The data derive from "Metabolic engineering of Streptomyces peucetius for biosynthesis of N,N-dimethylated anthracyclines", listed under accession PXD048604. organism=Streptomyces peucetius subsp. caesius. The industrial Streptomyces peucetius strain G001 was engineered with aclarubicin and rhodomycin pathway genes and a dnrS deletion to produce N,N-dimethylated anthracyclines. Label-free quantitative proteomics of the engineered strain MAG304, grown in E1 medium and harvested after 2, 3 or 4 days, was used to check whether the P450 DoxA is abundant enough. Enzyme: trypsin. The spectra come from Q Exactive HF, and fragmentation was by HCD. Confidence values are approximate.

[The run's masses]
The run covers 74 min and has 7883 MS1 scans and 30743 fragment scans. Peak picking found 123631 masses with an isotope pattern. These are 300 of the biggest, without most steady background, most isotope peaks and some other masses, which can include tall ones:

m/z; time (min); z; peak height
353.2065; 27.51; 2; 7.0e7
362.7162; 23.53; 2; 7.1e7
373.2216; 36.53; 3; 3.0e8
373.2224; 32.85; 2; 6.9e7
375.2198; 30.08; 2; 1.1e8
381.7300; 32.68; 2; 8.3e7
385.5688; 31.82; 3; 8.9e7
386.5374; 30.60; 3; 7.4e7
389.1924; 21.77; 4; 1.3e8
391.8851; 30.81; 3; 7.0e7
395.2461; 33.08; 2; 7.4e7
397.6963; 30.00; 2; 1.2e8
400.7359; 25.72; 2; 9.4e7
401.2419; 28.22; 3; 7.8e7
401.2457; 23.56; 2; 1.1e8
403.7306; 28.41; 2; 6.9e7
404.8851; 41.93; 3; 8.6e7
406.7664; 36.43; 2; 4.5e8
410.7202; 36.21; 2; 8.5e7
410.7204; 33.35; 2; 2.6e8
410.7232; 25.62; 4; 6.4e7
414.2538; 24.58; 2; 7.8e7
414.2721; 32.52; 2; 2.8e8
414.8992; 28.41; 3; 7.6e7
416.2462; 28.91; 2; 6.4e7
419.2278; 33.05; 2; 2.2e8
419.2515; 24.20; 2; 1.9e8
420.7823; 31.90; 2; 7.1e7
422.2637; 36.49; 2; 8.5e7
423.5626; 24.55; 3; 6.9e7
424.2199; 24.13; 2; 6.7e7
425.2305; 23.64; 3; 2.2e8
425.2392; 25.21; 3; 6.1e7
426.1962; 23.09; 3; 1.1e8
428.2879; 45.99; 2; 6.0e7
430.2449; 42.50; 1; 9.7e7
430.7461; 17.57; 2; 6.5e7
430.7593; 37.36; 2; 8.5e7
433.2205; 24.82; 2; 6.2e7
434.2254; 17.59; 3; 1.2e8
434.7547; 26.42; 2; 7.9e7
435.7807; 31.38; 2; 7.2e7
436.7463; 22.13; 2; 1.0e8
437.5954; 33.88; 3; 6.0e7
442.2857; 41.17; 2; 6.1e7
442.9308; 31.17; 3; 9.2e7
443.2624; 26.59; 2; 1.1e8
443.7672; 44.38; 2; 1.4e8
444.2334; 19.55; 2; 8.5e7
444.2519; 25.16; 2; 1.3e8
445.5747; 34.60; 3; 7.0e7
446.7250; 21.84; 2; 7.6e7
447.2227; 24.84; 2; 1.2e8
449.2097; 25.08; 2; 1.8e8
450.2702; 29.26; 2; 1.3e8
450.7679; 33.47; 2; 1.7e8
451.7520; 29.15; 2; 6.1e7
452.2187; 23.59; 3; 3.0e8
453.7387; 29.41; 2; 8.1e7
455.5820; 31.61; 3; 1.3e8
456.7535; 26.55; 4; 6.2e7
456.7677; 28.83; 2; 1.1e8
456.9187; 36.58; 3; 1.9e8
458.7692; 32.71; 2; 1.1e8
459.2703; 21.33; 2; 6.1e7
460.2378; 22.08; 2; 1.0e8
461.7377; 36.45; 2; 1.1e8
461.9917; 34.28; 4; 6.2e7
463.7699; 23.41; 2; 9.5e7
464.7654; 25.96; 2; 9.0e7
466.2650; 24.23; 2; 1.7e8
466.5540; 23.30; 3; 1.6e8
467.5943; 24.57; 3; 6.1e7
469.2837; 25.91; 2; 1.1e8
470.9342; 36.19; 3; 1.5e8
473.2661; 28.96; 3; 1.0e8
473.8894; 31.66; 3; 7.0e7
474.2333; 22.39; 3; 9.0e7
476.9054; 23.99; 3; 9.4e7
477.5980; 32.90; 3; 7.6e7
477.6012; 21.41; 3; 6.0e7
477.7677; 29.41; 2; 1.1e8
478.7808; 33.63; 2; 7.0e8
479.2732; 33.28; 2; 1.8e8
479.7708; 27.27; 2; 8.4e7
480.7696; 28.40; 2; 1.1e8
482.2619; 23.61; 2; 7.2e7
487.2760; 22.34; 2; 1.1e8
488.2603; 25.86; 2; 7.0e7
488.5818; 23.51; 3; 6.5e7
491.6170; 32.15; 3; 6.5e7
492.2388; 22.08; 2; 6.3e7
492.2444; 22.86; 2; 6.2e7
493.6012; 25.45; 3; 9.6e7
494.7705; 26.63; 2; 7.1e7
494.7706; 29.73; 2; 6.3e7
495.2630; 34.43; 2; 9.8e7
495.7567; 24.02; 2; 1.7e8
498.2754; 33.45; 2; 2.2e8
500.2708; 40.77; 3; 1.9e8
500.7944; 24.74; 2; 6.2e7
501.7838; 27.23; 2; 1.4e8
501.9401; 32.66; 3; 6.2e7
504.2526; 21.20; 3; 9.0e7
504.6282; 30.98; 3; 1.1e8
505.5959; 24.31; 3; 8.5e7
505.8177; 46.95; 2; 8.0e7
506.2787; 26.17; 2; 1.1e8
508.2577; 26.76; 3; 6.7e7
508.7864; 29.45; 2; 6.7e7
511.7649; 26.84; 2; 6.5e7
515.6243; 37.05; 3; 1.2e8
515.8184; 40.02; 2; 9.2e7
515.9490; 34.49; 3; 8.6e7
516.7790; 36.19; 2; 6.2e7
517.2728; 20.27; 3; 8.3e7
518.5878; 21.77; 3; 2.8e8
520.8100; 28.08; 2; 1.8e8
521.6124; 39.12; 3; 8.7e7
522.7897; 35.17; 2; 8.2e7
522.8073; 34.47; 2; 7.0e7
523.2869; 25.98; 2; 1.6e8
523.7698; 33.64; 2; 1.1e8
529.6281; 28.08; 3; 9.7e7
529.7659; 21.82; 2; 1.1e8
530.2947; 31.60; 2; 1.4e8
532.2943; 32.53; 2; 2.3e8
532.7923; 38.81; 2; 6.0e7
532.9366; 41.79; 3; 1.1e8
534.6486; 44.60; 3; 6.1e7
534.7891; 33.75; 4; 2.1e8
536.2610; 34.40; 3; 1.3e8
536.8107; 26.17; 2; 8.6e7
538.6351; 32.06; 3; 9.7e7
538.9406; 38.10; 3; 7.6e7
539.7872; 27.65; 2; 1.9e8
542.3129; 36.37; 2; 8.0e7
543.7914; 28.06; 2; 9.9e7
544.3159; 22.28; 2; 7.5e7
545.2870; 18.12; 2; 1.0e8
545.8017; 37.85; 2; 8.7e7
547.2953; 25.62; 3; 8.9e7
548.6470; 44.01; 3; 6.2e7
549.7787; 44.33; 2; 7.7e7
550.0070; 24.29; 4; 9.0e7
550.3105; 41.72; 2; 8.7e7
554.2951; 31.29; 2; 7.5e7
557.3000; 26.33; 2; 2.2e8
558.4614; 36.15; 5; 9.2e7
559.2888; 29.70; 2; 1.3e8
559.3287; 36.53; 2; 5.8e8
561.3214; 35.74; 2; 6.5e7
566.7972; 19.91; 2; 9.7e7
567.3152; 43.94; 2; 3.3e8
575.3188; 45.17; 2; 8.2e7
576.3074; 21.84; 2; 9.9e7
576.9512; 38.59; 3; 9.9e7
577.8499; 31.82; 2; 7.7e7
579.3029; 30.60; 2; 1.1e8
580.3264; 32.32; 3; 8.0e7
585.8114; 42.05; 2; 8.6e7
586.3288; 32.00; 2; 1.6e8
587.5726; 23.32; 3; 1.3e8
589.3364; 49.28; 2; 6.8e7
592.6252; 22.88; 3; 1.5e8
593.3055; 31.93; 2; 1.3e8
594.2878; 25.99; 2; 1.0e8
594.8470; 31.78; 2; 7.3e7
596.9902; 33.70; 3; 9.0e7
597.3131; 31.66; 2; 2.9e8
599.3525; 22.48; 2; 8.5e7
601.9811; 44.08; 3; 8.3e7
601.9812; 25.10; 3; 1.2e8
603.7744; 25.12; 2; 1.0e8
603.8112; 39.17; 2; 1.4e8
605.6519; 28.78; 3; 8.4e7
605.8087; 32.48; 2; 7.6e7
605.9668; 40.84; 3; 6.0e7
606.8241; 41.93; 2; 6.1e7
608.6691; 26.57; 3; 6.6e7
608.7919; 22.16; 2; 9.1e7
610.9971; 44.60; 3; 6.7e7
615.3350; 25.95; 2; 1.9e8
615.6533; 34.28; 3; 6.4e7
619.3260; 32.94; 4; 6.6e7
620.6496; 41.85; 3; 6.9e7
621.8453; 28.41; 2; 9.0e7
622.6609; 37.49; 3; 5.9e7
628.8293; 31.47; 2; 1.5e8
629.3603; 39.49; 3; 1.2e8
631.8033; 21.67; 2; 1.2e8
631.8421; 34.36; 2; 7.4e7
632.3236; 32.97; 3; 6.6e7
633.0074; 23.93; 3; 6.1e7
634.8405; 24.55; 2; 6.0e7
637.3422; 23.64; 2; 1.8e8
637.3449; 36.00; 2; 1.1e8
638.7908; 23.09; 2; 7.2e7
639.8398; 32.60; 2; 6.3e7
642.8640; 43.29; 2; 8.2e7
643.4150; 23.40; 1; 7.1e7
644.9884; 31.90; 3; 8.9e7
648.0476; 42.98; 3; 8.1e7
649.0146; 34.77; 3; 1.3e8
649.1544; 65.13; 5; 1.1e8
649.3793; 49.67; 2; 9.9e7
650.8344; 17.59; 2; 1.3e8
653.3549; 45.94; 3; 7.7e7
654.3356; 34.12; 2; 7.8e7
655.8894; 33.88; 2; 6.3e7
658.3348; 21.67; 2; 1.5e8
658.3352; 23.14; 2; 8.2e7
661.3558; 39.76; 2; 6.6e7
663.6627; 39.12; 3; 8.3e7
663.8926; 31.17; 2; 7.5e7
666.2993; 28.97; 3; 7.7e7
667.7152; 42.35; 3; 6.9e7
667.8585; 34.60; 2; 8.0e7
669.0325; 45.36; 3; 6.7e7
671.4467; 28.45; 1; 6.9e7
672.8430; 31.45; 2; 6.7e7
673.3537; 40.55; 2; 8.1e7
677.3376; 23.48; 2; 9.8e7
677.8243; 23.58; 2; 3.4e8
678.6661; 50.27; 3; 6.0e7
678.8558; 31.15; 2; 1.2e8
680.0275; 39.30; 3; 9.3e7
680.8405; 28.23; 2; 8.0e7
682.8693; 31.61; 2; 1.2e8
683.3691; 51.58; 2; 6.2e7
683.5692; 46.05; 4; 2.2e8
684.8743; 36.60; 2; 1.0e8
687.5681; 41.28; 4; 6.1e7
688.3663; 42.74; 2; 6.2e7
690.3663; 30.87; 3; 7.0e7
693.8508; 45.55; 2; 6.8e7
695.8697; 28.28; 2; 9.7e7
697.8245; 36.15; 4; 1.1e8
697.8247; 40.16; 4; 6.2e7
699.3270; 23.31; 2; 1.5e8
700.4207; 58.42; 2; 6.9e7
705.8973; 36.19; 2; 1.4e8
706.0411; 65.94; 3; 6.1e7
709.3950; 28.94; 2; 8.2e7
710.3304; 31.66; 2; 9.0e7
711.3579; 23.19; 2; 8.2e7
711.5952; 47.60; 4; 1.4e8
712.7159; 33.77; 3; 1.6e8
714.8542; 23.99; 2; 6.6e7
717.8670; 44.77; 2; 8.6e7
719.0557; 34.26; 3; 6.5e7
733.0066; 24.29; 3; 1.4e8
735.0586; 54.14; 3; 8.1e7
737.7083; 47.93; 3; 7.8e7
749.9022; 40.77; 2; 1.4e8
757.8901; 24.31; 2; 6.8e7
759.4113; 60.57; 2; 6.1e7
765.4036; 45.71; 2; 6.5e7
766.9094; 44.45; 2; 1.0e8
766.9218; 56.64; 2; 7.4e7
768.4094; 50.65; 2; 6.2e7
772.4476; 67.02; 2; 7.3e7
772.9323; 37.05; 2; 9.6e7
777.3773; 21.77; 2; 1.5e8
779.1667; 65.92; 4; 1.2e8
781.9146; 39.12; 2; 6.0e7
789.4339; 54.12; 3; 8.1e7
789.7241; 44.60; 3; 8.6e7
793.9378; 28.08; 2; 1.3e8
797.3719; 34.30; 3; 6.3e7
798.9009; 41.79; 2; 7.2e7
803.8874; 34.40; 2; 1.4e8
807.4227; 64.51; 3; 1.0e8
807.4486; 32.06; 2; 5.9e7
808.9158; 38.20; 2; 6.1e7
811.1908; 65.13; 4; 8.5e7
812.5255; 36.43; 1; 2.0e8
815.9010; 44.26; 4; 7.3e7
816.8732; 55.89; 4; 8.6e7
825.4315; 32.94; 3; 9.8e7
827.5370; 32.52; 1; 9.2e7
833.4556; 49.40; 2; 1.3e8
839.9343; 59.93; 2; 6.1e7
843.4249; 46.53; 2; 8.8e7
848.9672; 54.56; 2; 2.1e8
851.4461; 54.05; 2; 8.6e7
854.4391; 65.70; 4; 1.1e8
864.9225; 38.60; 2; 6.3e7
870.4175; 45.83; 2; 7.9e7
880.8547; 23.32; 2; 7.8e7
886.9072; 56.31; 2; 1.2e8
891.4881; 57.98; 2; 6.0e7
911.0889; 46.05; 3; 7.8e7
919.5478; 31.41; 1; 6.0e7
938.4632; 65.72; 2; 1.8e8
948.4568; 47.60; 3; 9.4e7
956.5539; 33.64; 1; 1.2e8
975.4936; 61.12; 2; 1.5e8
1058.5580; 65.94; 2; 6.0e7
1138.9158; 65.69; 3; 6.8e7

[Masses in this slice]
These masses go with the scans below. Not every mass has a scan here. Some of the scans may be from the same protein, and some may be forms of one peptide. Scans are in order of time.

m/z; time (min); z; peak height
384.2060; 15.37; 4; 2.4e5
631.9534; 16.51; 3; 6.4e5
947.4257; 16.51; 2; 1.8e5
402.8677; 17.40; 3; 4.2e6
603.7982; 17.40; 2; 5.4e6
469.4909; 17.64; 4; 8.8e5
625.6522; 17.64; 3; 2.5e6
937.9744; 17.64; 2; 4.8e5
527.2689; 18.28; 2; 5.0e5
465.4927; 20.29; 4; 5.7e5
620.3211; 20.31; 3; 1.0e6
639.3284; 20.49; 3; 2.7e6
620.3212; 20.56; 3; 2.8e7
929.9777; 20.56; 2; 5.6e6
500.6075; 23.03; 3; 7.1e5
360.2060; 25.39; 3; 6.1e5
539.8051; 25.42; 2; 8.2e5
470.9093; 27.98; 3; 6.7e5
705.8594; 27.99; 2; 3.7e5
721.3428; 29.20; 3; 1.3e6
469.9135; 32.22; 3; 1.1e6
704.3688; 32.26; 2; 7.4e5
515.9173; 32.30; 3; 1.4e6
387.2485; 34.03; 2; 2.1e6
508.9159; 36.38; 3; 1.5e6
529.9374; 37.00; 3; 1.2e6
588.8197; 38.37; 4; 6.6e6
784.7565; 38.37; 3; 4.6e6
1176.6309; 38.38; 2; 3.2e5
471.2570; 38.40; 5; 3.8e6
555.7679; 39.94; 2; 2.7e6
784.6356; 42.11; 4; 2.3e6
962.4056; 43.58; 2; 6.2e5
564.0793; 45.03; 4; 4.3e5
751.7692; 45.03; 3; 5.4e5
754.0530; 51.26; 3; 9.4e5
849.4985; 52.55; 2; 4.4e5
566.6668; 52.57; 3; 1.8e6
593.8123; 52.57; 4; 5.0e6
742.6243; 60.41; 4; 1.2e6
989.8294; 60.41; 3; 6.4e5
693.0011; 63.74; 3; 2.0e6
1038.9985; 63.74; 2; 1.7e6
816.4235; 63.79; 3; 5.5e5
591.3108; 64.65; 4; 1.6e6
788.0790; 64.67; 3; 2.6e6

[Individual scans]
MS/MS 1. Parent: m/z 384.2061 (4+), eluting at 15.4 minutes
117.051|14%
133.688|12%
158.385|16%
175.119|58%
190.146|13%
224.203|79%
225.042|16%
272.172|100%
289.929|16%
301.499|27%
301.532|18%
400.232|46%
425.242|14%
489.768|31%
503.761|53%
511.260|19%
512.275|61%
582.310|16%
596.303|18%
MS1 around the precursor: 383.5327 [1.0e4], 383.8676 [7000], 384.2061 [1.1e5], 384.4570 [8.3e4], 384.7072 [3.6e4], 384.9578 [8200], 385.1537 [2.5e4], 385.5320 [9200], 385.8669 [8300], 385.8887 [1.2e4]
ID: unassigned

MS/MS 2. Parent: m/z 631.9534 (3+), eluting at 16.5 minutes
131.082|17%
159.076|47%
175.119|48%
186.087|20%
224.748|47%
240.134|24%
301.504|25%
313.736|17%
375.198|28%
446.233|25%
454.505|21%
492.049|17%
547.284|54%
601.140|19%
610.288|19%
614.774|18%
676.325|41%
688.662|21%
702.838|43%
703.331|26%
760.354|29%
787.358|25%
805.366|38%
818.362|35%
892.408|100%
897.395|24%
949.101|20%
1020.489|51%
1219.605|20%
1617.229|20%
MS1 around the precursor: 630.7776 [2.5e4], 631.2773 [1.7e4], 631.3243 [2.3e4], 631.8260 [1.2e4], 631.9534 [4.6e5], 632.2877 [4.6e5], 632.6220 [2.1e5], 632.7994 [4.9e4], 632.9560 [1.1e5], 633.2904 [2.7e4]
ID: TGTDDGQAQKSEETAAER
How sure: secure
Assigned peaks: y8 at 892.408, y5 at 547.284, y9 at 1020.489, y1 at 175.119, b2 at 159.076, y13^2+ at 702.838, y6 at 676.325, y7 at 805.366, y14^2+ at 760.354, y3 at 375.198, y4 at 446.233, y7-H2O at 787.358, int(GQ) at 186.087, y11 at 1219.605, y11^2+ at 610.288, a2 at 131.082

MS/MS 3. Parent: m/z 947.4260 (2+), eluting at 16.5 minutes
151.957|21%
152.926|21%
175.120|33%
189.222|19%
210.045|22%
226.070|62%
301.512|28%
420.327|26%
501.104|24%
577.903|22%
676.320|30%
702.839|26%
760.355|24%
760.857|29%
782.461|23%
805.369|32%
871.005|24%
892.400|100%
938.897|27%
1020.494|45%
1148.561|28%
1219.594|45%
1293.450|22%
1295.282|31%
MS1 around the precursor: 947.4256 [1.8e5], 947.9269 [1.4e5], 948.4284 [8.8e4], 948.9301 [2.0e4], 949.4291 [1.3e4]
Same neutral mass as scan 2, in a different charge state and at about the same time. Recurring here: scan 2's y1, y6, y7, y8, y9, y11, y13^2+ and y14^2+.
ID: TGTDDGQAQKSEETAAER
How sure: secure
Assigned peaks: y8 at 892.400, y9 at 1020.494, y11 at 1219.594, y1 at 175.120, y7 at 805.369, y6 at 676.320, y14^2+ iso1 at 760.857, y10 at 1148.561, parent-NH3^2+ at 938.897, y13^2+ at 702.839, y14^2+ at 760.355

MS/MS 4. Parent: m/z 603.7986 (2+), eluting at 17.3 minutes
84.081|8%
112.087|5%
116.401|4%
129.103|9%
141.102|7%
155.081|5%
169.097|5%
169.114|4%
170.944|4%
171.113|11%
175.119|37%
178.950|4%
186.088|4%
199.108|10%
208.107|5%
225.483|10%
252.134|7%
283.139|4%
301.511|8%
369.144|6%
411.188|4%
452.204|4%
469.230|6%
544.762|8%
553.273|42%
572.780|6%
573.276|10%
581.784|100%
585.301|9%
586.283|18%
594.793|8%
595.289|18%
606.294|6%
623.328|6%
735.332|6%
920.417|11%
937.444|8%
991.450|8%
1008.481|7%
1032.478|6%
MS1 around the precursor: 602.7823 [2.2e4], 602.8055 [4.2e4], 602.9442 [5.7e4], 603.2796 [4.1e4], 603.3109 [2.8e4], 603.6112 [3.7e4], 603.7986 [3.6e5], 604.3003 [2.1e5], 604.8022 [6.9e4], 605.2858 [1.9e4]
ID: TPANAEEYRR
How sure: secure
Assigned peaks: y9^2+ at 553.273, y1 at 175.119, parent-NH3^2+ at 595.289, a2 at 171.113, y7-NH3 at 920.417, b2 at 199.108, y9-NH3^2+ at 544.762, parent-H2O^2+ at 594.793, y7 at 937.444, int(PA-CO) at 141.102, b3-H2O at 252.134, y8 at 1008.481, y4-NH3 at 606.294, b9 at 1032.478, y7^2+ at 469.230, y4 at 623.328, imm R-NH3 at 112.087, int(PA) at 169.097, int(AN) at 186.088, int(PAN) at 283.139

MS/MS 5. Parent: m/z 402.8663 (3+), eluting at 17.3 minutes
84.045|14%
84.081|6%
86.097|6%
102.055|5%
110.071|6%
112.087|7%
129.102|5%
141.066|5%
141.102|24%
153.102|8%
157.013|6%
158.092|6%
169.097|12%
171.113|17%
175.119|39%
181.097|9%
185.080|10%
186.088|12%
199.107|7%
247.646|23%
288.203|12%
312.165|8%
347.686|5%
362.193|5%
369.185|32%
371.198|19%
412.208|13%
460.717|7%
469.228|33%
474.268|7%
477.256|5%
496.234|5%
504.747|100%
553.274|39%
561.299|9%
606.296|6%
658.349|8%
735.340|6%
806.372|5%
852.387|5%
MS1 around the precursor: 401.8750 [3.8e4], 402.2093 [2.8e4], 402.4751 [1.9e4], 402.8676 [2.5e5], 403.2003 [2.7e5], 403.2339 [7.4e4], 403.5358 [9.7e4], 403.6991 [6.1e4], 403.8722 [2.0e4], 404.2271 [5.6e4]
The same neutral mass as scan 4, in a different charge state and at about the same time. Recurring here: that scan's b2, y1, y7^2+ and y9^2+.
ID: TPANAEEYRR
How sure: secure
Assigned peaks: y8^2+ at 504.747, y1 at 175.119, y9^2+ at 553.274, y7^2+ at 469.228, y9^3+ at 369.185, int(PA-CO) at 141.102, y3^2+ at 247.646, a2 at 171.113, imm E-H2O at 84.045, y6^2+ at 412.208, int(PA) at 169.097, int(AN) at 186.088, b2-H2O at 181.097, y4^2+ at 312.165, imm R-NH3 at 112.087, y7-NH3^2+ at 460.717, b2 at 199.107, y1-NH3 at 158.092, y4-NH3 at 606.296, y5-NH3 at 735.340, imm E at 102.055, y6-NH3 at 806.372, y8-NH3^2+ at 496.234, y3-NH3 at 477.256

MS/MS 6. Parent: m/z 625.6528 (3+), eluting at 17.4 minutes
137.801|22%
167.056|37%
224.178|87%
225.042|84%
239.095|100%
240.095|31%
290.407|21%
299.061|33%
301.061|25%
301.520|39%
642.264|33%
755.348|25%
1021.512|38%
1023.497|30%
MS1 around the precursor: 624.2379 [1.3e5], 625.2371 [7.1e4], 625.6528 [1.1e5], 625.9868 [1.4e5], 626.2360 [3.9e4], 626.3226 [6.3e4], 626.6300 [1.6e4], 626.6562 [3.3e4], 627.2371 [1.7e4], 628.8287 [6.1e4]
ID: TM[+15.9949]GHAGAIVSGSSGTAQAKK
How sure: uncertain
Assigned peaks: y11 at 1021.512, b7 at 642.264, b8 at 755.348

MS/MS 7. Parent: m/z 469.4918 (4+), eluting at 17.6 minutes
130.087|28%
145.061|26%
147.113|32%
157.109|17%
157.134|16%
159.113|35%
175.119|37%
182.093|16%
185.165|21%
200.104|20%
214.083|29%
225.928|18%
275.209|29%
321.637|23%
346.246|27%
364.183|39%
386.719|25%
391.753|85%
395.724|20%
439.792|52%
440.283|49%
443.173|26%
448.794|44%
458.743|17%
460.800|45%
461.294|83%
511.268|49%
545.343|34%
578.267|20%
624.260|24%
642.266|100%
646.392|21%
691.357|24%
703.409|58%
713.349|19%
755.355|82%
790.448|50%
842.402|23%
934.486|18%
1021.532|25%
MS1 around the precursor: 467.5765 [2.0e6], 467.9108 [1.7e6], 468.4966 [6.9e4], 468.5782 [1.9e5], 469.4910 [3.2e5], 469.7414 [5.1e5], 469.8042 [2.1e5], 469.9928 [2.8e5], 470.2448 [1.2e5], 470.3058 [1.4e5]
ID: TM[+15.9949]GHAGAIVSGSSGTAQAKK
How sure: secure
Assigned peaks: b7 at 642.266, b8 at 755.355, y7 at 703.409, y8 at 790.448, y11^2+ at 511.268, y5 at 545.343, y1 at 147.113, y2 at 275.209, y1-NH3 at 130.087, y3 at 346.246, int(SG) at 145.061, b4 at 443.173, y8-H2O^2+ at 386.719, y11 at 1021.532, b7-H2O at 624.260, b8-CH4SO at 691.357, b7^2+ at 321.637, y6 at 646.392, int(AQ) at 200.104, b7-CH4SO at 578.267, y8^2+ at 395.724, y10 at 934.486, y10-H2O^2+ at 458.743

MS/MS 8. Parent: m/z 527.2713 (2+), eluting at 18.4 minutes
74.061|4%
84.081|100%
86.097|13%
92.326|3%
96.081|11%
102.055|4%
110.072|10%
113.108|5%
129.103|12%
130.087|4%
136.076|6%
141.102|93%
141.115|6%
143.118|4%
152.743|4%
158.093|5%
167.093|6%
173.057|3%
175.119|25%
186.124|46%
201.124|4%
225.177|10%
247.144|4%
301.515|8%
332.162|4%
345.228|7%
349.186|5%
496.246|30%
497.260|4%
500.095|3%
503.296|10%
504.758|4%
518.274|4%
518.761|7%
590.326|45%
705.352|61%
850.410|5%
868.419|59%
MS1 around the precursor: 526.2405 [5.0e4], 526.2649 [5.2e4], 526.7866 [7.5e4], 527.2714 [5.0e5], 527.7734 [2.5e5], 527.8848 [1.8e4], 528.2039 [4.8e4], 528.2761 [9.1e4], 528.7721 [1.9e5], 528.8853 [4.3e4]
ID: none found

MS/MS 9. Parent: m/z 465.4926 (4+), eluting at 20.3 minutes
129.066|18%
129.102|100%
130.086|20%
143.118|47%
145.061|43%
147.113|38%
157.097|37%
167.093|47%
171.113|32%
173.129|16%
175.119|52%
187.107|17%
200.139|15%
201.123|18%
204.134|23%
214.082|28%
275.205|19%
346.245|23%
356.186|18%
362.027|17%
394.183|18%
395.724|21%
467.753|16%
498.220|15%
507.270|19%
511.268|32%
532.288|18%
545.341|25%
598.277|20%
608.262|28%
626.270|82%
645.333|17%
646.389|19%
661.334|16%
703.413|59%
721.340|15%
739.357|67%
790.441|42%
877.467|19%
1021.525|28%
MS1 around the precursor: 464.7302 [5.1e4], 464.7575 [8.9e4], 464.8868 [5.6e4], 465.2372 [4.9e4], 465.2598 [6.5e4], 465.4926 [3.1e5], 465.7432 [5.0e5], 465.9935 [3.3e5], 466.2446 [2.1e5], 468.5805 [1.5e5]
Compared with scan 7, the neutral mass is about 16.00 Da lighter. The peaks in common include scan 7's y3, y5, y6, y7, y8, y8^2+, y11 and y11^2+. Shifted by that mass: scan 7's b7 to 626.270, b8 to 739.357.
ID: TMGHAGAIVSGSSGTAQAKK
How sure: secure
Assigned peaks: y1-H2O at 129.102, b7 at 626.270, b8 at 739.357, y7 at 703.413, int(SG) at 145.061, y8 at 790.441, y1 at 147.113, y11^2+ at 511.268, y11 at 1021.525, b7-H2O at 608.262, y5 at 545.341, y3 at 346.245, y8^2+ at 395.724, y1-NH3 at 130.086, b14-H2O^2+ at 598.277, y6 at 646.389, y9 at 877.467, y2 at 275.205, int(AG) at 129.066, int(VS) at 187.107, y10^2+ at 467.753, b8-H2O at 721.340, int(AK) at 200.139, b5 at 498.220

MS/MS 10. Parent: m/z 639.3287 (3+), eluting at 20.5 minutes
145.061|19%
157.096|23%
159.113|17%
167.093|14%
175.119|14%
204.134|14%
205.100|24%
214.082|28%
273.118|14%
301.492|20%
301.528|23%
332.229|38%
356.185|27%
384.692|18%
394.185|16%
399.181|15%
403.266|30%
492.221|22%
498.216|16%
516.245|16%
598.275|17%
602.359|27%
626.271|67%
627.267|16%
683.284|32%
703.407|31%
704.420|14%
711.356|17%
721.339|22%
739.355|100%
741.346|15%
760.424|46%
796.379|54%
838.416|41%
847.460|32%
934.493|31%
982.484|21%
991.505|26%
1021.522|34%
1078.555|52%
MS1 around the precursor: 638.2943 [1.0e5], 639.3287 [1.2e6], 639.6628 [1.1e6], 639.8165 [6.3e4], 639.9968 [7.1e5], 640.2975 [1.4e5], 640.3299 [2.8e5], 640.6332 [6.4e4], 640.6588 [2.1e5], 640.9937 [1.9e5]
Against scan 9, this peptide measures about 57.02 Da heavier. Recurring here: scan 9's b5, b7 and b8. Shifted by that mass: scan 9's y1 to 204.134, y2 to 332.229, y3 to 403.266, y5 to 602.359, y6 to 703.407.
ID: TMGHAGAIVSGSSGTAQAKK[+57.0215]
How sure: uncertain
Runners-up: TMGHAGAIVSGSSGTAQAK[+57.0215]K, outside chance
The doubt is over which residue is modified.
Assigned peaks for the first candidate: b8 at 739.355, b7 at 626.271, y11 at 1078.555, y7 at 760.424, b9 at 838.416, y2 at 332.229, y8 at 847.460, y6 at 703.407, y9 at 934.493, y3 at 403.266, y5 at 602.359, y10 at 991.505, a2 at 205.100, b8-H2O at 721.339, b11 at 982.484, int(SG) at 145.061, b14-H2O^2+ at 598.275, a8 at 711.356, b5 at 498.216, y1 at 204.134

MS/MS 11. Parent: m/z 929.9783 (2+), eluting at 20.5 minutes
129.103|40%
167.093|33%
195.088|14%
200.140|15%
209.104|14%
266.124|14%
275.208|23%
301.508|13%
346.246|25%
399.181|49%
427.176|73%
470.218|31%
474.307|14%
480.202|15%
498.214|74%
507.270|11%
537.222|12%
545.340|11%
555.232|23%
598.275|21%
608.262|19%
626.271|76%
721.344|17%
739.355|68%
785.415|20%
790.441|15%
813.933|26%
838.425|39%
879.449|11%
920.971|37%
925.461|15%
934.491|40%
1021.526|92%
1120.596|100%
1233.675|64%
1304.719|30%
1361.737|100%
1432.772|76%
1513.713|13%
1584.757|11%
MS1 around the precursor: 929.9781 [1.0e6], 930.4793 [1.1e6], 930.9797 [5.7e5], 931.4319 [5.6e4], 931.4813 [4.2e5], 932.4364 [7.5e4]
The same neutral mass as scan 9, at another charge and at about the same time. The peaks in common include that scan's b5, b7, b8, y2, y3, y5, y8 and y11.
ID: TMGHAGAIVSGSSGTAQAKK
How sure: secure
Assigned peaks: y12 at 1120.596, y15 at 1361.737, y11 at 1021.526, y16 at 1432.772, b7 at 626.271, b5 at 498.214, b4 at 427.176, b8 at 739.355, y13 at 1233.675, a4 at 399.181, y1-H2O at 129.103, y10 at 934.491, b9 at 838.425, parent-H2O^2+ at 920.971, int(GH-CO) at 167.093, a5 at 470.218, y14 at 1304.719, y18^2+ at 813.933, y3 at 346.246, y2 at 275.208, b6 at 555.232, b14-H2O^2+ at 598.275, y17^2+ at 785.415, b7-H2O at 608.262, b8-H2O at 721.344, b5-H2O at 480.202, b10 at 925.461, int(AK) at 200.140, y8 at 790.441, int(GH) at 195.088, int(HA) at 209.104, y4 at 474.307, int(GHA) at 266.124, b17 at 1513.713, b6-H2O at 537.222, y5 at 545.340, b18 at 1584.757, y19^2+ at 879.449

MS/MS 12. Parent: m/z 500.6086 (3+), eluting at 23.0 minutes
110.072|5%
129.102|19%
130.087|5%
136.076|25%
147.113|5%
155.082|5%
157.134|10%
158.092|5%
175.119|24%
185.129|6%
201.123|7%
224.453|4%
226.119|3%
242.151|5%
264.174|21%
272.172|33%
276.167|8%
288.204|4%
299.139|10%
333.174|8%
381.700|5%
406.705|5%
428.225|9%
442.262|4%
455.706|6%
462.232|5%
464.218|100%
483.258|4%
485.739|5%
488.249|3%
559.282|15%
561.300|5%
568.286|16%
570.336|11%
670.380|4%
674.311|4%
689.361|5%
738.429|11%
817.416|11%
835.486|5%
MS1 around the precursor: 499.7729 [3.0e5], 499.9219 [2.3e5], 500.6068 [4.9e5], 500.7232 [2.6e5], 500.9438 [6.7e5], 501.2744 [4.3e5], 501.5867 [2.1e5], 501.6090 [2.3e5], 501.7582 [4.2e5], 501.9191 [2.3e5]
ID: none found

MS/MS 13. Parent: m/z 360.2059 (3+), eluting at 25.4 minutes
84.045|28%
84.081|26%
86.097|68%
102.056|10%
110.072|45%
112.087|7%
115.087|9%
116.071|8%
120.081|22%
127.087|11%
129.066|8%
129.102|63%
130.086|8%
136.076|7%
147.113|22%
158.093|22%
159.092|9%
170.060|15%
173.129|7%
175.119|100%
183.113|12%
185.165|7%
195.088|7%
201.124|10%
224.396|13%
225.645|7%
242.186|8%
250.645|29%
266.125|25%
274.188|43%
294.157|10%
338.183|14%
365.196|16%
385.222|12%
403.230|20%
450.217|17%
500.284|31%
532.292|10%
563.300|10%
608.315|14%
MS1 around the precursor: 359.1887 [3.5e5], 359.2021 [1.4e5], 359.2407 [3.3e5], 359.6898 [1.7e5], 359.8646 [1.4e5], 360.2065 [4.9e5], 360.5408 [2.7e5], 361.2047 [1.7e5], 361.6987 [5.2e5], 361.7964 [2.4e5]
ID: AGHVLTPEVR
How sure: secure
Assigned peaks: y1 at 175.119, imm L/I at 86.097, imm H at 110.072, y2 at 274.188, y4 at 500.284, y4^2+ at 250.645, imm E-H2O at 84.045, b3 at 266.125, y1-NH3 at 158.093, y3 at 403.230, b4 at 365.196, y3-H2O at 385.222, imm E at 102.056, int(GHV) at 294.157, b2 at 129.066, imm R-NH3 at 112.087, int(GH) at 195.088

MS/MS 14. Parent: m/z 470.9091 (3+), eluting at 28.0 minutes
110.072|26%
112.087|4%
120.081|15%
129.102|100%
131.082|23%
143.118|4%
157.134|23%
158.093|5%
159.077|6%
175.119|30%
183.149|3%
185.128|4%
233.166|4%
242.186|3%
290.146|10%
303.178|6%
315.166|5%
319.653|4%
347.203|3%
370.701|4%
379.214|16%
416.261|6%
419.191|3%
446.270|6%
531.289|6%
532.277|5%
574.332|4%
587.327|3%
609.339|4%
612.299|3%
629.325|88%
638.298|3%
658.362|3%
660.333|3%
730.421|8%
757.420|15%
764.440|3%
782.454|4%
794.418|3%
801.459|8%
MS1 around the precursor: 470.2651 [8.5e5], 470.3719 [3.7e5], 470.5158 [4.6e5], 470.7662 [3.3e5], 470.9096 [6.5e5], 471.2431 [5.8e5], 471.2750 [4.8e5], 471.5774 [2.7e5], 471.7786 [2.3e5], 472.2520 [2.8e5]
ID: SAHRDALEDIAGR
How sure: secure
Assigned peaks: y1 at 175.119, imm H at 110.072, a2 at 131.082, b2 at 159.077, y4 at 416.261, y5 at 531.289, y3 at 303.178, y1-NH3 at 158.093, b6^2+ at 319.653, imm R-NH3 at 112.087, b6 at 638.298, y6 at 660.333

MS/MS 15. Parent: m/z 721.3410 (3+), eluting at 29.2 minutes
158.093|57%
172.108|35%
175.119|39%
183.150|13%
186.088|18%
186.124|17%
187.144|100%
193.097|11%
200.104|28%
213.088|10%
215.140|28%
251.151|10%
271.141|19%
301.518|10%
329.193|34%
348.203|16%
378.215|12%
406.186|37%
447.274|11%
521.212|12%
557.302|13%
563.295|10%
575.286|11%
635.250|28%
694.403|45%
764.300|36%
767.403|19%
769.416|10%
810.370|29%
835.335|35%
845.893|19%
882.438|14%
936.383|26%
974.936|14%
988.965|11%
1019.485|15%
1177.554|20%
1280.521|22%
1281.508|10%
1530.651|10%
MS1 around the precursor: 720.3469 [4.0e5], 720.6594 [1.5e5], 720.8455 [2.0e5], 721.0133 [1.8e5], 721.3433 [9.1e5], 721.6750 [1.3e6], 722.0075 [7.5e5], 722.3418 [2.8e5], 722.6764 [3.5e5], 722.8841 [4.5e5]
ID: NAPLHVHLSEQTAENDAC[+57.0215]R
How sure: secure
Assigned peaks: a2 at 158.093, y1 at 175.119, y3 at 406.186, y6 at 764.300, y7 at 835.335, y5 at 635.250, y8 at 936.383, y11 at 1280.521, b2 at 186.088, int(PLH) at 348.203, y4 at 521.212, b4-H2O at 378.215, int(PLHV) at 447.274, y17^2+ at 988.965, y13 at 1530.651, b7 at 769.416

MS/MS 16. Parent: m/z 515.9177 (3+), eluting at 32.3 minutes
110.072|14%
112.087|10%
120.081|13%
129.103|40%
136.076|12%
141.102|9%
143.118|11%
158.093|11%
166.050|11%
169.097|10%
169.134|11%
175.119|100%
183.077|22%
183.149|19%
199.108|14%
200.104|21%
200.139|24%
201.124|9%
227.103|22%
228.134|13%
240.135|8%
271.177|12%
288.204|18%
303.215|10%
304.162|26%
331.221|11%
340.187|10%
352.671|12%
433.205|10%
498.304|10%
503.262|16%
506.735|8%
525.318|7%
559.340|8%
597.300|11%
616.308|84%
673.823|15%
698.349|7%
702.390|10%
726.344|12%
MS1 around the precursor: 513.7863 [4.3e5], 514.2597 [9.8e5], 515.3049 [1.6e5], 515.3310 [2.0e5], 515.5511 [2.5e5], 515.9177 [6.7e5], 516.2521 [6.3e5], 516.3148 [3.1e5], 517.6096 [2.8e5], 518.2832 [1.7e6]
ID: AQDPELMSDVERR
How sure: secure
Assigned peaks: y1 at 175.119, y10^2+ at 616.308, int(PE) at 227.103, b2-NH3 at 183.077, b2 at 200.104, y8^2+ at 503.262, y11^2+ at 673.823, int(PE-CO) at 199.108, y2 at 331.221, y1-NH3 at 158.093, int(PEL) at 340.187, imm R-NH3 at 112.087

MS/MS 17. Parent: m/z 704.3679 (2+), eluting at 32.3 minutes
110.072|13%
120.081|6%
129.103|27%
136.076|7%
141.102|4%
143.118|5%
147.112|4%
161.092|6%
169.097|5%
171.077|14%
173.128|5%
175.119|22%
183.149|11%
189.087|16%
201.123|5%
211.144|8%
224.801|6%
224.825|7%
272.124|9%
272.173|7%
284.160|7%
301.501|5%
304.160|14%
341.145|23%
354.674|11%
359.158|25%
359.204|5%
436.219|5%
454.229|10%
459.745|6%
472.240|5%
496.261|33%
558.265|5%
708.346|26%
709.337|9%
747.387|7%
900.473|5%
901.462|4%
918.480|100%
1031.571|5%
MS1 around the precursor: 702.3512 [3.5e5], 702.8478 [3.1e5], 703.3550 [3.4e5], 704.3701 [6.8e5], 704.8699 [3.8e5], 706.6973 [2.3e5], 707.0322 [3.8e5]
ID: STTSLPLPDHSPR
How sure: secure
Assigned peaks: y8 at 918.480, y4 at 496.261, y6 at 708.346, b4-H2O at 359.158, y1 at 175.119, b2 at 189.087, b2-H2O at 171.077, imm H at 110.072, int(LP-CO) at 183.149, y6^2+ at 354.674, b3-H2O at 272.124, int(LP) at 211.144, y2 at 272.173, a2 at 161.092, y8^2+ at 459.745, y9 at 1031.571, y3 at 359.204, int(SL-CO) at 173.128, b5-H2O at 472.240, y8-H2O at 900.473, int(SL) at 201.123, y8-NH3 at 901.462

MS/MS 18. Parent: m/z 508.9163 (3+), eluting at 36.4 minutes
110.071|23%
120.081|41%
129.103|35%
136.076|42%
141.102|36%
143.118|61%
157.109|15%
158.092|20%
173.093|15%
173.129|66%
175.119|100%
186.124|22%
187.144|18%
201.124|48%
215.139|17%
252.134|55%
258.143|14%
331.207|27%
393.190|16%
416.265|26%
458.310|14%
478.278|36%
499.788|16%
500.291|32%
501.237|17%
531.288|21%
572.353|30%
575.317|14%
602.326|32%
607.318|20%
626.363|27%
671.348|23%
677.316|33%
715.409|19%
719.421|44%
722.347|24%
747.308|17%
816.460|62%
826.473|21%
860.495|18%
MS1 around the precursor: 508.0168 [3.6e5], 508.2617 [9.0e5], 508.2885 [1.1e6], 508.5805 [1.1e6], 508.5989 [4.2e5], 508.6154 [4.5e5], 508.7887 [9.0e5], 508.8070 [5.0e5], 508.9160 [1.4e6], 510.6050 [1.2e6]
ID: GITRQDMDEFGVR via the M+1 peak
How sure: secure
Assigned peaks: y1 at 175.119, a2 at 143.118, imm F at 120.081, y4 at 478.278, y11^2+ at 677.316, y3 at 331.207, y6 at 722.347, b6 at 671.348, y1-NH3 at 158.092, y5 at 607.318, y1-H2O at 157.109

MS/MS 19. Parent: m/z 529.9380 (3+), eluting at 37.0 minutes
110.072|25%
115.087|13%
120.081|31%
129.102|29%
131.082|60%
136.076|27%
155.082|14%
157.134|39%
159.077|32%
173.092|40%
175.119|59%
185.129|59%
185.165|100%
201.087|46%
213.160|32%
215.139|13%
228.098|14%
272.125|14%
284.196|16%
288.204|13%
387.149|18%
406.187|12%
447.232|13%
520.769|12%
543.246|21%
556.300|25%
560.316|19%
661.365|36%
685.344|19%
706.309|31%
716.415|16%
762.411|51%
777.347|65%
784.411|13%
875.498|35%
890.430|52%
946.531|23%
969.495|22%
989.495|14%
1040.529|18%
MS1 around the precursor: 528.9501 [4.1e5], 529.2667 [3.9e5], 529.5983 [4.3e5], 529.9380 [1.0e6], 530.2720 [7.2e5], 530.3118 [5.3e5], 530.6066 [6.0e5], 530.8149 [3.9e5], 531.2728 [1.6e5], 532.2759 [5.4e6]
ID: VIAEADVIAYHC[+57.0215]AR
How sure: secure
Assigned peaks: a2 at 185.165, y6 at 777.347, y1 at 175.119, y7 at 890.430, b2 at 213.160, y5 at 706.309, imm Y at 136.076, imm H at 110.072, y4 at 543.246, int(AEAD) at 387.149, b3 at 284.196, y4^2+ at 272.125, y8 at 989.495, y3 at 406.187

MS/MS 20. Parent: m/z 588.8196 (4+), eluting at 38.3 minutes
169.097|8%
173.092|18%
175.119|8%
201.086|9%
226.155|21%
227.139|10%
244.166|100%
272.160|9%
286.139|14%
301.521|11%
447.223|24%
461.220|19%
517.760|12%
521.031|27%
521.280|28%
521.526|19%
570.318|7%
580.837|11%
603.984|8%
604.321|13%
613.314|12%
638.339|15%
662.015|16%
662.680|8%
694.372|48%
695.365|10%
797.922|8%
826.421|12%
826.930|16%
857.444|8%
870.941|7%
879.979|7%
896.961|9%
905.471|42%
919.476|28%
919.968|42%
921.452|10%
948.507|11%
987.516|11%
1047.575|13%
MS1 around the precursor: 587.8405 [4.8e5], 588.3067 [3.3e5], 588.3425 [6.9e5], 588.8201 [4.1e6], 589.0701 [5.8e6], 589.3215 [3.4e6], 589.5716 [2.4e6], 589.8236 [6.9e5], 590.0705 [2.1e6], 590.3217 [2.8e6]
ID: SALPASGREWHLVARPHGWPK
How sure: probable
Assigned peaks: y2 at 244.166, y18^3+ at 694.372, y18^4+ iso1 at 521.280, y18^4+ at 521.031, y2-H2O at 226.155, y18^4+ iso2 at 521.526, y17^3+ at 662.015, y16^3+ at 638.339, y9 at 1047.575, y10^2+ at 580.837, y8 at 948.507, y2-NH3 at 227.139, b3 at 272.160, y13-H2O^2+ at 797.922

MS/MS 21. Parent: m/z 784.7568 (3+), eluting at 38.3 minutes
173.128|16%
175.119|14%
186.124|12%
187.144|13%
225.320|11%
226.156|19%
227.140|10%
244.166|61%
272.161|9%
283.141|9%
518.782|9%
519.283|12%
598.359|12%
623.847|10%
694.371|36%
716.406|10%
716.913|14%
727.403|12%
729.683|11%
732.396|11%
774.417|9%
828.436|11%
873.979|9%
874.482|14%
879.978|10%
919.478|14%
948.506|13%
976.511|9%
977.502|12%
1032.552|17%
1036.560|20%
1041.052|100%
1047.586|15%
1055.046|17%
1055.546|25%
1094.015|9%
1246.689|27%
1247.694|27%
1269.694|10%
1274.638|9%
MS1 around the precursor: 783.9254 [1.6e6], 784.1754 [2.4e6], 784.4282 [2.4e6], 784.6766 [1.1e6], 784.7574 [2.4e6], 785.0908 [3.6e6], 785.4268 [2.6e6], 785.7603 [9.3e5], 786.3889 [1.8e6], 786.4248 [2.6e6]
The same neutral mass as scan 20, at another charge and at about the same time. The peaks in common include scan 20's b3, y2, y9 and y18^3+.
ID: SALPASGREWHLVARPHGWPK
How sure: probable
Assigned peaks: y18^2+ at 1041.052, y2 at 244.166, y18^3+ at 694.371, b19^2+ iso1 at 1055.546, y2-H2O at 226.156, b19^2+ at 1055.046, y9 at 1047.586, y2-NH3 at 227.140, b3 at 272.161

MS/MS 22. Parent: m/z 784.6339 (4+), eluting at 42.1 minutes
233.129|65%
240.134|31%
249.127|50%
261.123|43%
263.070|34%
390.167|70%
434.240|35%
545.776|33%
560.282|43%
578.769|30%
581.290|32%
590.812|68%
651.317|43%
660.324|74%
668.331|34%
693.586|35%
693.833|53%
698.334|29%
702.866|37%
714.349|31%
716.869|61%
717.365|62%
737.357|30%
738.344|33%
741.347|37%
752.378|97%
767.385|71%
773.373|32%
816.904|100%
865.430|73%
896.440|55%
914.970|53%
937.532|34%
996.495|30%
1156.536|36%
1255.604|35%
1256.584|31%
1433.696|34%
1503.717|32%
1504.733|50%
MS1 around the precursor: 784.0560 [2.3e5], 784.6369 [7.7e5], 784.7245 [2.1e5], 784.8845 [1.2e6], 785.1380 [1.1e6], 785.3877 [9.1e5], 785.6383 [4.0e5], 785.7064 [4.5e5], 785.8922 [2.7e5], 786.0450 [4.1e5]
ID: none found

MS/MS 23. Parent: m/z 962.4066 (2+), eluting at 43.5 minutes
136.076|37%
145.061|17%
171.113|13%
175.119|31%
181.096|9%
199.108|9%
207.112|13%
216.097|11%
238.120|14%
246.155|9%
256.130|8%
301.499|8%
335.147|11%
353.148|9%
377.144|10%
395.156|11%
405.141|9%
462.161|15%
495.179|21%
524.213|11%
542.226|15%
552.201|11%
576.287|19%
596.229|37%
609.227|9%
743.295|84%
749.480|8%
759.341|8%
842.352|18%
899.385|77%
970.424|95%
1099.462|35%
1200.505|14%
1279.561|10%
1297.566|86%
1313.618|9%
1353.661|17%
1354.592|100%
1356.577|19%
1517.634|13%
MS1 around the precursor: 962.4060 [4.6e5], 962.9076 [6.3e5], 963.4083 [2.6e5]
ID: FSN[+0.9840]GYGPTEAGVFTC[+57.0215]C[+57.0215]R
How sure: probable
Assigned peaks: y12 at 1354.592, y8 at 970.424, y11 at 1297.566, y5 at 743.295, y7 at 899.385, y4 at 596.229, imm Y at 136.076, y9 at 1099.462, y1 at 175.119, y3 at 495.179, y6 at 842.352, y10 at 1200.505, int(GPT-H2O) at 238.120, int(PT-CO) at 171.113, a2 at 207.112, y13 at 1517.634, b5-H2O at 552.201, y2 at 335.147, y11-H2O at 1279.561, int(PT-H2O) at 181.096, b6-H2O at 609.227, int(PT) at 199.108, int(GPT) at 256.130, y13^2+ at 759.341

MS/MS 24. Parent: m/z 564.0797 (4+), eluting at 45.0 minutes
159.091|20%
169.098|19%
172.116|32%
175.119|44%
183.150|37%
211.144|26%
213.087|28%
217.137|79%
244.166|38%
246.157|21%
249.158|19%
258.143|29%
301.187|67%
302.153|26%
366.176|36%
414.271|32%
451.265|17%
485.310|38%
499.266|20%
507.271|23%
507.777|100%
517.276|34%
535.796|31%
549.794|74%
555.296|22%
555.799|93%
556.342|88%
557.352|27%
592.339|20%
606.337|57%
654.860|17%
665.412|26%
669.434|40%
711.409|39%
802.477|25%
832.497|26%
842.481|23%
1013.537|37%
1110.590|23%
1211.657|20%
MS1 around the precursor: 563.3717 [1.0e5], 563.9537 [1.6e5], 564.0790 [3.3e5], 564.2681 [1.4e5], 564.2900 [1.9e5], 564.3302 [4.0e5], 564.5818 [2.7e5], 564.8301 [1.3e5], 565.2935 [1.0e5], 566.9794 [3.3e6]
ID: LTVHPQREHIPLYIAAIGPK
How sure: secure
Assigned peaks: y6 at 556.342, b9^2+ at 549.794, y3 at 301.187, b10^2+ at 606.337, y7 at 669.434, b12^2+ at 711.409, y2 at 244.166, y5 at 485.310, y4 at 414.271, y8 at 832.497, b10 at 1211.657, b11^2+ at 654.860, b4 at 451.265

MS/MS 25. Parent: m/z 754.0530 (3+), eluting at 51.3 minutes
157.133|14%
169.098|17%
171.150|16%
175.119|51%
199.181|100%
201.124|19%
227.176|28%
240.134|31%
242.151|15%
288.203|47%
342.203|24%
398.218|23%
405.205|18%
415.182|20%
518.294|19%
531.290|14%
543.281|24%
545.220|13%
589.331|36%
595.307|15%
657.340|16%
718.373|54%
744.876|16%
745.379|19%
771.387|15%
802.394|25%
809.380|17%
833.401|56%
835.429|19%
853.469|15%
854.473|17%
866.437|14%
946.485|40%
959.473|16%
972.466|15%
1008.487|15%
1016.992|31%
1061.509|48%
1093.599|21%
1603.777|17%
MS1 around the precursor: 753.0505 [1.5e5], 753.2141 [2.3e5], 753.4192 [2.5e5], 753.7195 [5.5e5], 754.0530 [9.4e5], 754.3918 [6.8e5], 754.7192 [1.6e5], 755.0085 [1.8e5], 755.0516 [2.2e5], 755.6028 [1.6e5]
ID: IIDGEKN[+0.9840]GLEKDLDEALTER via the M+1 peak
How sure: probable
Assigned peaks: a2 at 199.181, y7 at 833.401, y6 at 718.373, y1 at 175.119, y9 at 1061.509, y8 at 946.485, y5 at 589.331, y18^2+ at 1016.992, b2 at 227.176, y14^2+ at 802.394, b3 at 342.203, int(IDGE) at 415.182, y4 at 518.294, y13^2+ iso1 at 745.379, y3 at 405.205, y14 at 1603.777, b12^2+ at 657.340, y13^2+ at 744.876, y17^2+ at 959.473, b7 at 771.387, y10^2+ at 595.307, y15^2+ at 866.437

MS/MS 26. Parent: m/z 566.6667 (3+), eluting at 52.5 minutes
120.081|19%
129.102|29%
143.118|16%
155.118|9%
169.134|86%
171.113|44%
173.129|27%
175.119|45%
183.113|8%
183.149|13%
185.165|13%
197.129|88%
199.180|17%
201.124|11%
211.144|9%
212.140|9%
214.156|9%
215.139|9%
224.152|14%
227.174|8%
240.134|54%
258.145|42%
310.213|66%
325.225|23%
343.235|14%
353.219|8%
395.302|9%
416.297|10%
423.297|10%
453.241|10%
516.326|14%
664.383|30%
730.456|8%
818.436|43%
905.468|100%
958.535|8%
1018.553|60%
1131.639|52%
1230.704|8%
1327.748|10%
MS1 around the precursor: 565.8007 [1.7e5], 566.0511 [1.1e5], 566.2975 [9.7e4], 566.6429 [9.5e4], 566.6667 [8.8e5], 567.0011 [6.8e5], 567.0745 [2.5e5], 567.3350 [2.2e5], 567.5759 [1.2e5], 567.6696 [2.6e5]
ID: LGSLPVLLSGSEELKR
How sure: secure
Assigned peaks: y8 at 905.468, int(PV) at 197.129, int(PV-CO) at 169.134, int(LPV) at 310.213, y9 at 1018.553, b3-H2O at 240.134, y10 at 1131.639, y1 at 175.119, b2 at 171.113, y7 at 818.436, b3 at 258.145, y12^2+ at 664.383, int(SL-CO) at 173.129, int(LL-CO) at 199.180, a2 at 143.118, int(LP-CO) at 183.149, int(SL) at 201.124, int(LPVL) at 423.297, y12 at 1327.748, y3 at 416.297, y8^2+ at 453.241, int(LP) at 211.144, int(SL-H2O) at 183.113, y11 at 1230.704, b4-H2O at 353.219, int(LL) at 227.174

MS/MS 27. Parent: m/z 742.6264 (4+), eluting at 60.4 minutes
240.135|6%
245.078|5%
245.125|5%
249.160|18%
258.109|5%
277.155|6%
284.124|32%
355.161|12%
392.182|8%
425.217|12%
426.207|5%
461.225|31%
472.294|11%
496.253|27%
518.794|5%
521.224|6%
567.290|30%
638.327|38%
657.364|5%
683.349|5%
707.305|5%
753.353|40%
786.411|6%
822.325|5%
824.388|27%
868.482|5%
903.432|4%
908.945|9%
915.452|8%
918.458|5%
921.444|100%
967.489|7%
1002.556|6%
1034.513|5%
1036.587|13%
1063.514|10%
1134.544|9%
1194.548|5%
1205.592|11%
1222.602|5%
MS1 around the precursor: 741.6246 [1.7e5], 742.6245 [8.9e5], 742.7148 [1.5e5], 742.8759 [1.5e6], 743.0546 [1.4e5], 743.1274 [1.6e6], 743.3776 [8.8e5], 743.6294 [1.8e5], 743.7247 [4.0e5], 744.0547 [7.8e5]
ID: LYDEWDKLAAKVEDGTVLPADAAAYSR
How sure: secure
Assigned peaks: y9 at 921.444, y7 at 753.353, y6 at 638.327, int(PAD) at 284.124, y9^2+ at 461.225, y5 at 567.290, y8 at 824.388, y4 at 496.253, a2 at 249.160, int(PADA) at 355.161, y3 at 425.217, b10 at 1205.592, b8 at 1063.514, b9 at 1134.544, b16-H2O^2+ at 908.945, b3 at 392.182, b17^2+ at 967.489, b2 at 277.155, b4 at 521.224, y2-NH3 at 245.125, b6 at 822.325, int(ADA) at 258.109, int(DE) at 245.078, b5 at 707.305, y9-H2O at 903.432

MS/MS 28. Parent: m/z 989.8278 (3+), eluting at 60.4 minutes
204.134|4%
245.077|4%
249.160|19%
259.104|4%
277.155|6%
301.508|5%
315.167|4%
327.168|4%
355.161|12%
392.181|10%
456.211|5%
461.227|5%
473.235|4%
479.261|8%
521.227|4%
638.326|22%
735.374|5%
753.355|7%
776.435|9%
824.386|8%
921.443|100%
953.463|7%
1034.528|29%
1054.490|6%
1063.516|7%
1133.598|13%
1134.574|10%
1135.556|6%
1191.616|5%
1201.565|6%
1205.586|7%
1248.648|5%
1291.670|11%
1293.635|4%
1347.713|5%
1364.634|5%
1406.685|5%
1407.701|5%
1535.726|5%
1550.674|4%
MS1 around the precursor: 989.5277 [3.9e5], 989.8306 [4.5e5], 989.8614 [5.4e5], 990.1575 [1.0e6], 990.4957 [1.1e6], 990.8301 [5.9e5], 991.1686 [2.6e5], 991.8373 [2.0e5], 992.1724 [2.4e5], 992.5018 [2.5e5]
The same neutral mass as scan 27, at another charge and at about the same time. The peaks in common include scan 27's b4, b8, b10, y6, y7, y8, y9 and y9^2+.
ID: LYDEWDKLAAKVEDGTVLPADAAAYSR
How sure: secure
Assigned peaks: y9 at 921.443, y10 at 1034.528, y6 at 638.326, a2 at 249.160, y11 at 1133.598, int(PADA) at 355.161, y13 at 1291.670, b3 at 392.181, y8 at 824.386, b8 at 1063.516, y7 at 753.355, b10 at 1205.586, b2 at 277.155, y15 at 1535.726, y9^2+ at 461.227, y14 at 1406.685, int(DE) at 245.077, b4 at 521.227

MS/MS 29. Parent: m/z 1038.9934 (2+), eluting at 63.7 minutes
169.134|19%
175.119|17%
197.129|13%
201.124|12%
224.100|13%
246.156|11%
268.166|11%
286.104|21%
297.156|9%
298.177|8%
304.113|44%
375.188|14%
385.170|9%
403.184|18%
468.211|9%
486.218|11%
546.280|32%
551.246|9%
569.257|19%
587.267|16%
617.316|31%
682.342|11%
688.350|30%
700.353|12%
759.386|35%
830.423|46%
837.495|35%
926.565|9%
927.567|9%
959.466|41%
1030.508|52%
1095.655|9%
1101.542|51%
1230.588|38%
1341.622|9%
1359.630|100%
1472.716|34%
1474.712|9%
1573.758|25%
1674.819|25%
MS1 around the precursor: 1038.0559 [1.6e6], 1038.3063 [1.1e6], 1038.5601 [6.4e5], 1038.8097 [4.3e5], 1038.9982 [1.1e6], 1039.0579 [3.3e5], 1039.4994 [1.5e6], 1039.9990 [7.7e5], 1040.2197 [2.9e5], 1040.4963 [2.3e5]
ID: TSDVTTIEEAAEAAAAGGWAR
How sure: secure
Assigned peaks: y14 at 1359.630, y11 at 1030.508, y12 at 1101.542, y9 at 830.423, b3 at 304.113, y10 at 959.466, y13 at 1230.588, y8 at 759.386, y15 at 1472.716, y5 at 546.280, y6 at 617.316, y7 at 688.350, y16 at 1573.758, y17 at 1674.819, b3-H2O at 286.104, b4 at 403.184, y1 at 175.119, b6-H2O at 587.267, a4 at 375.188, b7-H2O at 700.353, int(VT) at 201.124, b5-H2O at 486.218, y2 at 246.156, y14-H2O at 1341.622, b4-H2O at 385.170

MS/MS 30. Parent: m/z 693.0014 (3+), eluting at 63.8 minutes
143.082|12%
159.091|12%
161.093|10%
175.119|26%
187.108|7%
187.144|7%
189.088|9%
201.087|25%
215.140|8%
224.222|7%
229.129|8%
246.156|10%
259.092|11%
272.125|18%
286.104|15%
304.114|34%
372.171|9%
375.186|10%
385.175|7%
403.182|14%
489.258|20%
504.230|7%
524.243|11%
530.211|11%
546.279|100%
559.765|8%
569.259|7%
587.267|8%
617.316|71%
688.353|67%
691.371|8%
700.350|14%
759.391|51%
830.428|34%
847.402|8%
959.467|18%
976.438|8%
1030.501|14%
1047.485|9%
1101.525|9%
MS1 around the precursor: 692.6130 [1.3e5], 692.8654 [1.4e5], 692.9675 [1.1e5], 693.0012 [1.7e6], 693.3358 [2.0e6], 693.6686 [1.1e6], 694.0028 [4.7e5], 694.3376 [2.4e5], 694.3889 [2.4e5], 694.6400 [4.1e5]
Same neutral mass as scan 29, in a different charge state and at about the same time. Shared peaks include scan 29's y2, y5, y6, y7, y8, y9, y10 and y11.
ID: TSDVTTIEEAAEAAAAGGWAR
How sure: secure
Assigned peaks: y5 at 546.279, y6 at 617.316, y7 at 688.353, y8 at 759.391, b3 at 304.114, y9 at 830.428, y1 at 175.119, int(EA) at 201.087, y4 at 489.258, int(EAA) at 272.125, y10 at 959.467, b3-H2O at 286.104, b4 at 403.182, b7-H2O at 700.350, y11 at 1030.501, imm W at 159.091, int(AA) at 143.082, int(EE) at 259.092, y2 at 246.156, a4 at 375.186, a2 at 161.093, b2 at 189.088, b10 at 1047.485, y2-NH3 at 229.129, b9 at 976.438, b8 at 847.402, b6-H2O at 587.267, int(TI) at 215.140, int(TI-CO) at 187.144, b5 at 504.230, b4-H2O at 385.175

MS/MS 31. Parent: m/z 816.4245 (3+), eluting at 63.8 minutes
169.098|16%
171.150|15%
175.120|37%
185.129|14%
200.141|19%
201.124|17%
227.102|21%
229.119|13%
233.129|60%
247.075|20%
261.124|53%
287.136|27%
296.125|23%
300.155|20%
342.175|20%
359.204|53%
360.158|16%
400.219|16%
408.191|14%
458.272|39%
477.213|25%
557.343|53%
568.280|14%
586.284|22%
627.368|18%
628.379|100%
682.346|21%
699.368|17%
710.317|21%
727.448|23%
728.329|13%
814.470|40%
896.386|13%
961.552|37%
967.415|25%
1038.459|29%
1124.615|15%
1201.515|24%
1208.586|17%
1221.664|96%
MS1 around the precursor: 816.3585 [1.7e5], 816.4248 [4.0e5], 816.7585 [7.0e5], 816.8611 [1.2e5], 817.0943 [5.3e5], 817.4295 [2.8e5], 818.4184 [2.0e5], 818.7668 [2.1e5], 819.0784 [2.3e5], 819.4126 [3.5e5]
ID: TGQLADIDPESVPYFSVAVVPSR
How sure: secure
Assigned peaks: y6 at 628.379, y11 at 1221.664, int(PY-CO) at 233.129, y3 at 359.204, y5 at 557.343, int(PY) at 261.124, y4 at 458.272, y9 at 961.552, y1 at 175.120, b3 at 287.136, y7 at 727.448, b6 at 586.284, int(PE) at 227.102, b7-NH3 at 682.346, int(LAD) at 300.155, y3-NH3 at 342.175, b12-H2O at 1208.586, int(DI-CO) at 201.124, b7 at 699.368, b4 at 400.219, y10 at 1124.615, int(LA) at 185.129, int(PYF) at 408.191, int(DI) at 229.119

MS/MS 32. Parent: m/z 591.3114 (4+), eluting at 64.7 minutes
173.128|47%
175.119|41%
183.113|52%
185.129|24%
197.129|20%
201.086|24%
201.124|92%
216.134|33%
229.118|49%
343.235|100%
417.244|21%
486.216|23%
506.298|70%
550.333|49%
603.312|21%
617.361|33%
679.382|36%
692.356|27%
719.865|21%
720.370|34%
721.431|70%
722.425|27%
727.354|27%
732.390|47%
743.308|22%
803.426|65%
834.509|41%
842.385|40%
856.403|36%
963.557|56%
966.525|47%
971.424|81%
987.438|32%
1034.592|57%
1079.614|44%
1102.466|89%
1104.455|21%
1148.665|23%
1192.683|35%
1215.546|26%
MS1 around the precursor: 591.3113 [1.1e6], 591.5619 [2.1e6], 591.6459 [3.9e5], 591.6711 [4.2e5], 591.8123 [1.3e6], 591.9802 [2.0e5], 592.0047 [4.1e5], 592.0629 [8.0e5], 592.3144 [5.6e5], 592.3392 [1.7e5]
ID: IDLNRPMDEMLAELSKYPVK
How sure: probable
Assigned peaks: y3 at 343.235, a2 at 201.124, y4 at 506.298, y6 at 721.431, y9 at 1034.592, y8 at 963.557, b2 at 229.118, y7 at 834.509, b15-NH3^2+ at 856.403, y5-NH3 at 617.361, b10 at 1215.546

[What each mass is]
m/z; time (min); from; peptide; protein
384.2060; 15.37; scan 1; not assigned; -
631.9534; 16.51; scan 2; TGTDDGQAQKSEETAAER; -
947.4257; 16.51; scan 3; TGTDDGQAQKSEETAAER; -
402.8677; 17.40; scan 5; TPANAEEYRR; -
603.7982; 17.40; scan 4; TPANAEEYRR; -
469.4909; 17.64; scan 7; TM[+15.9949]GHAGAIVSGSSGTAQAKK; -
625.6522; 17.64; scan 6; TM[+15.9949]GHAGAIVSGSSGTAQAKK (uncertain); -
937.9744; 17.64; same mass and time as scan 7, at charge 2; TM[+15.9949]GHAGAIVSGSSGTAQAKK; -
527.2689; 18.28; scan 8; not assigned; -
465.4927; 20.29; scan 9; TMGHAGAIVSGSSGTAQAKK; -
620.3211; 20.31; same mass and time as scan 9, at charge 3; TMGHAGAIVSGSSGTAQAKK; -
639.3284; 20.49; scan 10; TMGHAGAIVSGSSGTAQAKK[+57.0215] (uncertain); -
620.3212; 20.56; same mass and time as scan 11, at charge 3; TMGHAGAIVSGSSGTAQAKK; -
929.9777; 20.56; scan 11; TMGHAGAIVSGSSGTAQAKK; -
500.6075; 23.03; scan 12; not assigned; -
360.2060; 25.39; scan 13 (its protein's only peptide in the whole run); AGHVLTPEVR; Roadblock/LC7 domain-containing protein (A0ABY6IBH2) (rests on one peptide)
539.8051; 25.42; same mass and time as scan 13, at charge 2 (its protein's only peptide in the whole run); AGHVLTPEVR; Roadblock/LC7 domain-containing protein (A0ABY6IBH2) (rests on one peptide)
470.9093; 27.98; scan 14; SAHRDALEDIAGR; -
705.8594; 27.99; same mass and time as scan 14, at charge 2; SAHRDALEDIAGR; -
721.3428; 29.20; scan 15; NAPLHVHLSEQTAENDAC[+57.0215]R; -
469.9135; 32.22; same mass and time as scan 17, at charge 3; STTSLPLPDHSPR; -
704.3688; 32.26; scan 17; STTSLPLPDHSPR; -
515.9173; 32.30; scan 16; AQDPELMSDVERR; -
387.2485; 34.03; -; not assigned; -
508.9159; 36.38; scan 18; GITRQDMDEFGVR via the M+1 peak; -
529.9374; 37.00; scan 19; VIAEADVIAYHC[+57.0215]AR; Precorrin-2 C(20)-methyltransferase (A0ABY6I7B5)
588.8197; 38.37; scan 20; SALPASGREWHLVARPHGWPK; -
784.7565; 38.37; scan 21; SALPASGREWHLVARPHGWPK; -
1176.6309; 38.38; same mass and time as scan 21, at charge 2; SALPASGREWHLVARPHGWPK; -
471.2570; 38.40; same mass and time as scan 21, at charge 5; SALPASGREWHLVARPHGWPK; -
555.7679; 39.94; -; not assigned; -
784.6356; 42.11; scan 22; not assigned; -
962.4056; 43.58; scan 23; FSN[+0.9840]GYGPTEAGVFTC[+57.0215]C[+57.0215]R; -
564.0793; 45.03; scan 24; LTVHPQREHIPLYIAAIGPK; -
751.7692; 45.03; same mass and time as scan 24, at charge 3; LTVHPQREHIPLYIAAIGPK; -
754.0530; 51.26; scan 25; IIDGEKN[+0.9840]GLEKDLDEALTER via the M+1 peak; -
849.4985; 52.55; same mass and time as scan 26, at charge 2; LGSLPVLLSGSEELKR; -
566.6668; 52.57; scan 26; LGSLPVLLSGSEELKR; -
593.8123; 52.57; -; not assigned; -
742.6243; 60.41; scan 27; LYDEWDKLAAKVEDGTVLPADAAAYSR; -
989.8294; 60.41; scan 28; LYDEWDKLAAKVEDGTVLPADAAAYSR; -
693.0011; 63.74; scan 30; TSDVTTIEEAAEAAAAGGWAR; -
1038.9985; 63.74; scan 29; TSDVTTIEEAAEAAAAGGWAR; -
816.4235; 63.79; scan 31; TGQLADIDPESVPYFSVAVVPSR; Precorrin-2 C(20)-methyltransferase (A0ABY6I7B5)
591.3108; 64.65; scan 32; IDLNRPMDEMLAELSKYPVK; -
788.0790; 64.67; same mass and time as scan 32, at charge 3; IDLNRPMDEMLAELSKYPVK; -

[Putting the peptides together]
- Scans 19 and 31: 2 peptides of Precorrin-2 C(20)-methyltransferase (OGH68_10415, A0ABY6I7B5). These scans cover residues 29-42 and 219-241 of its 498 residues.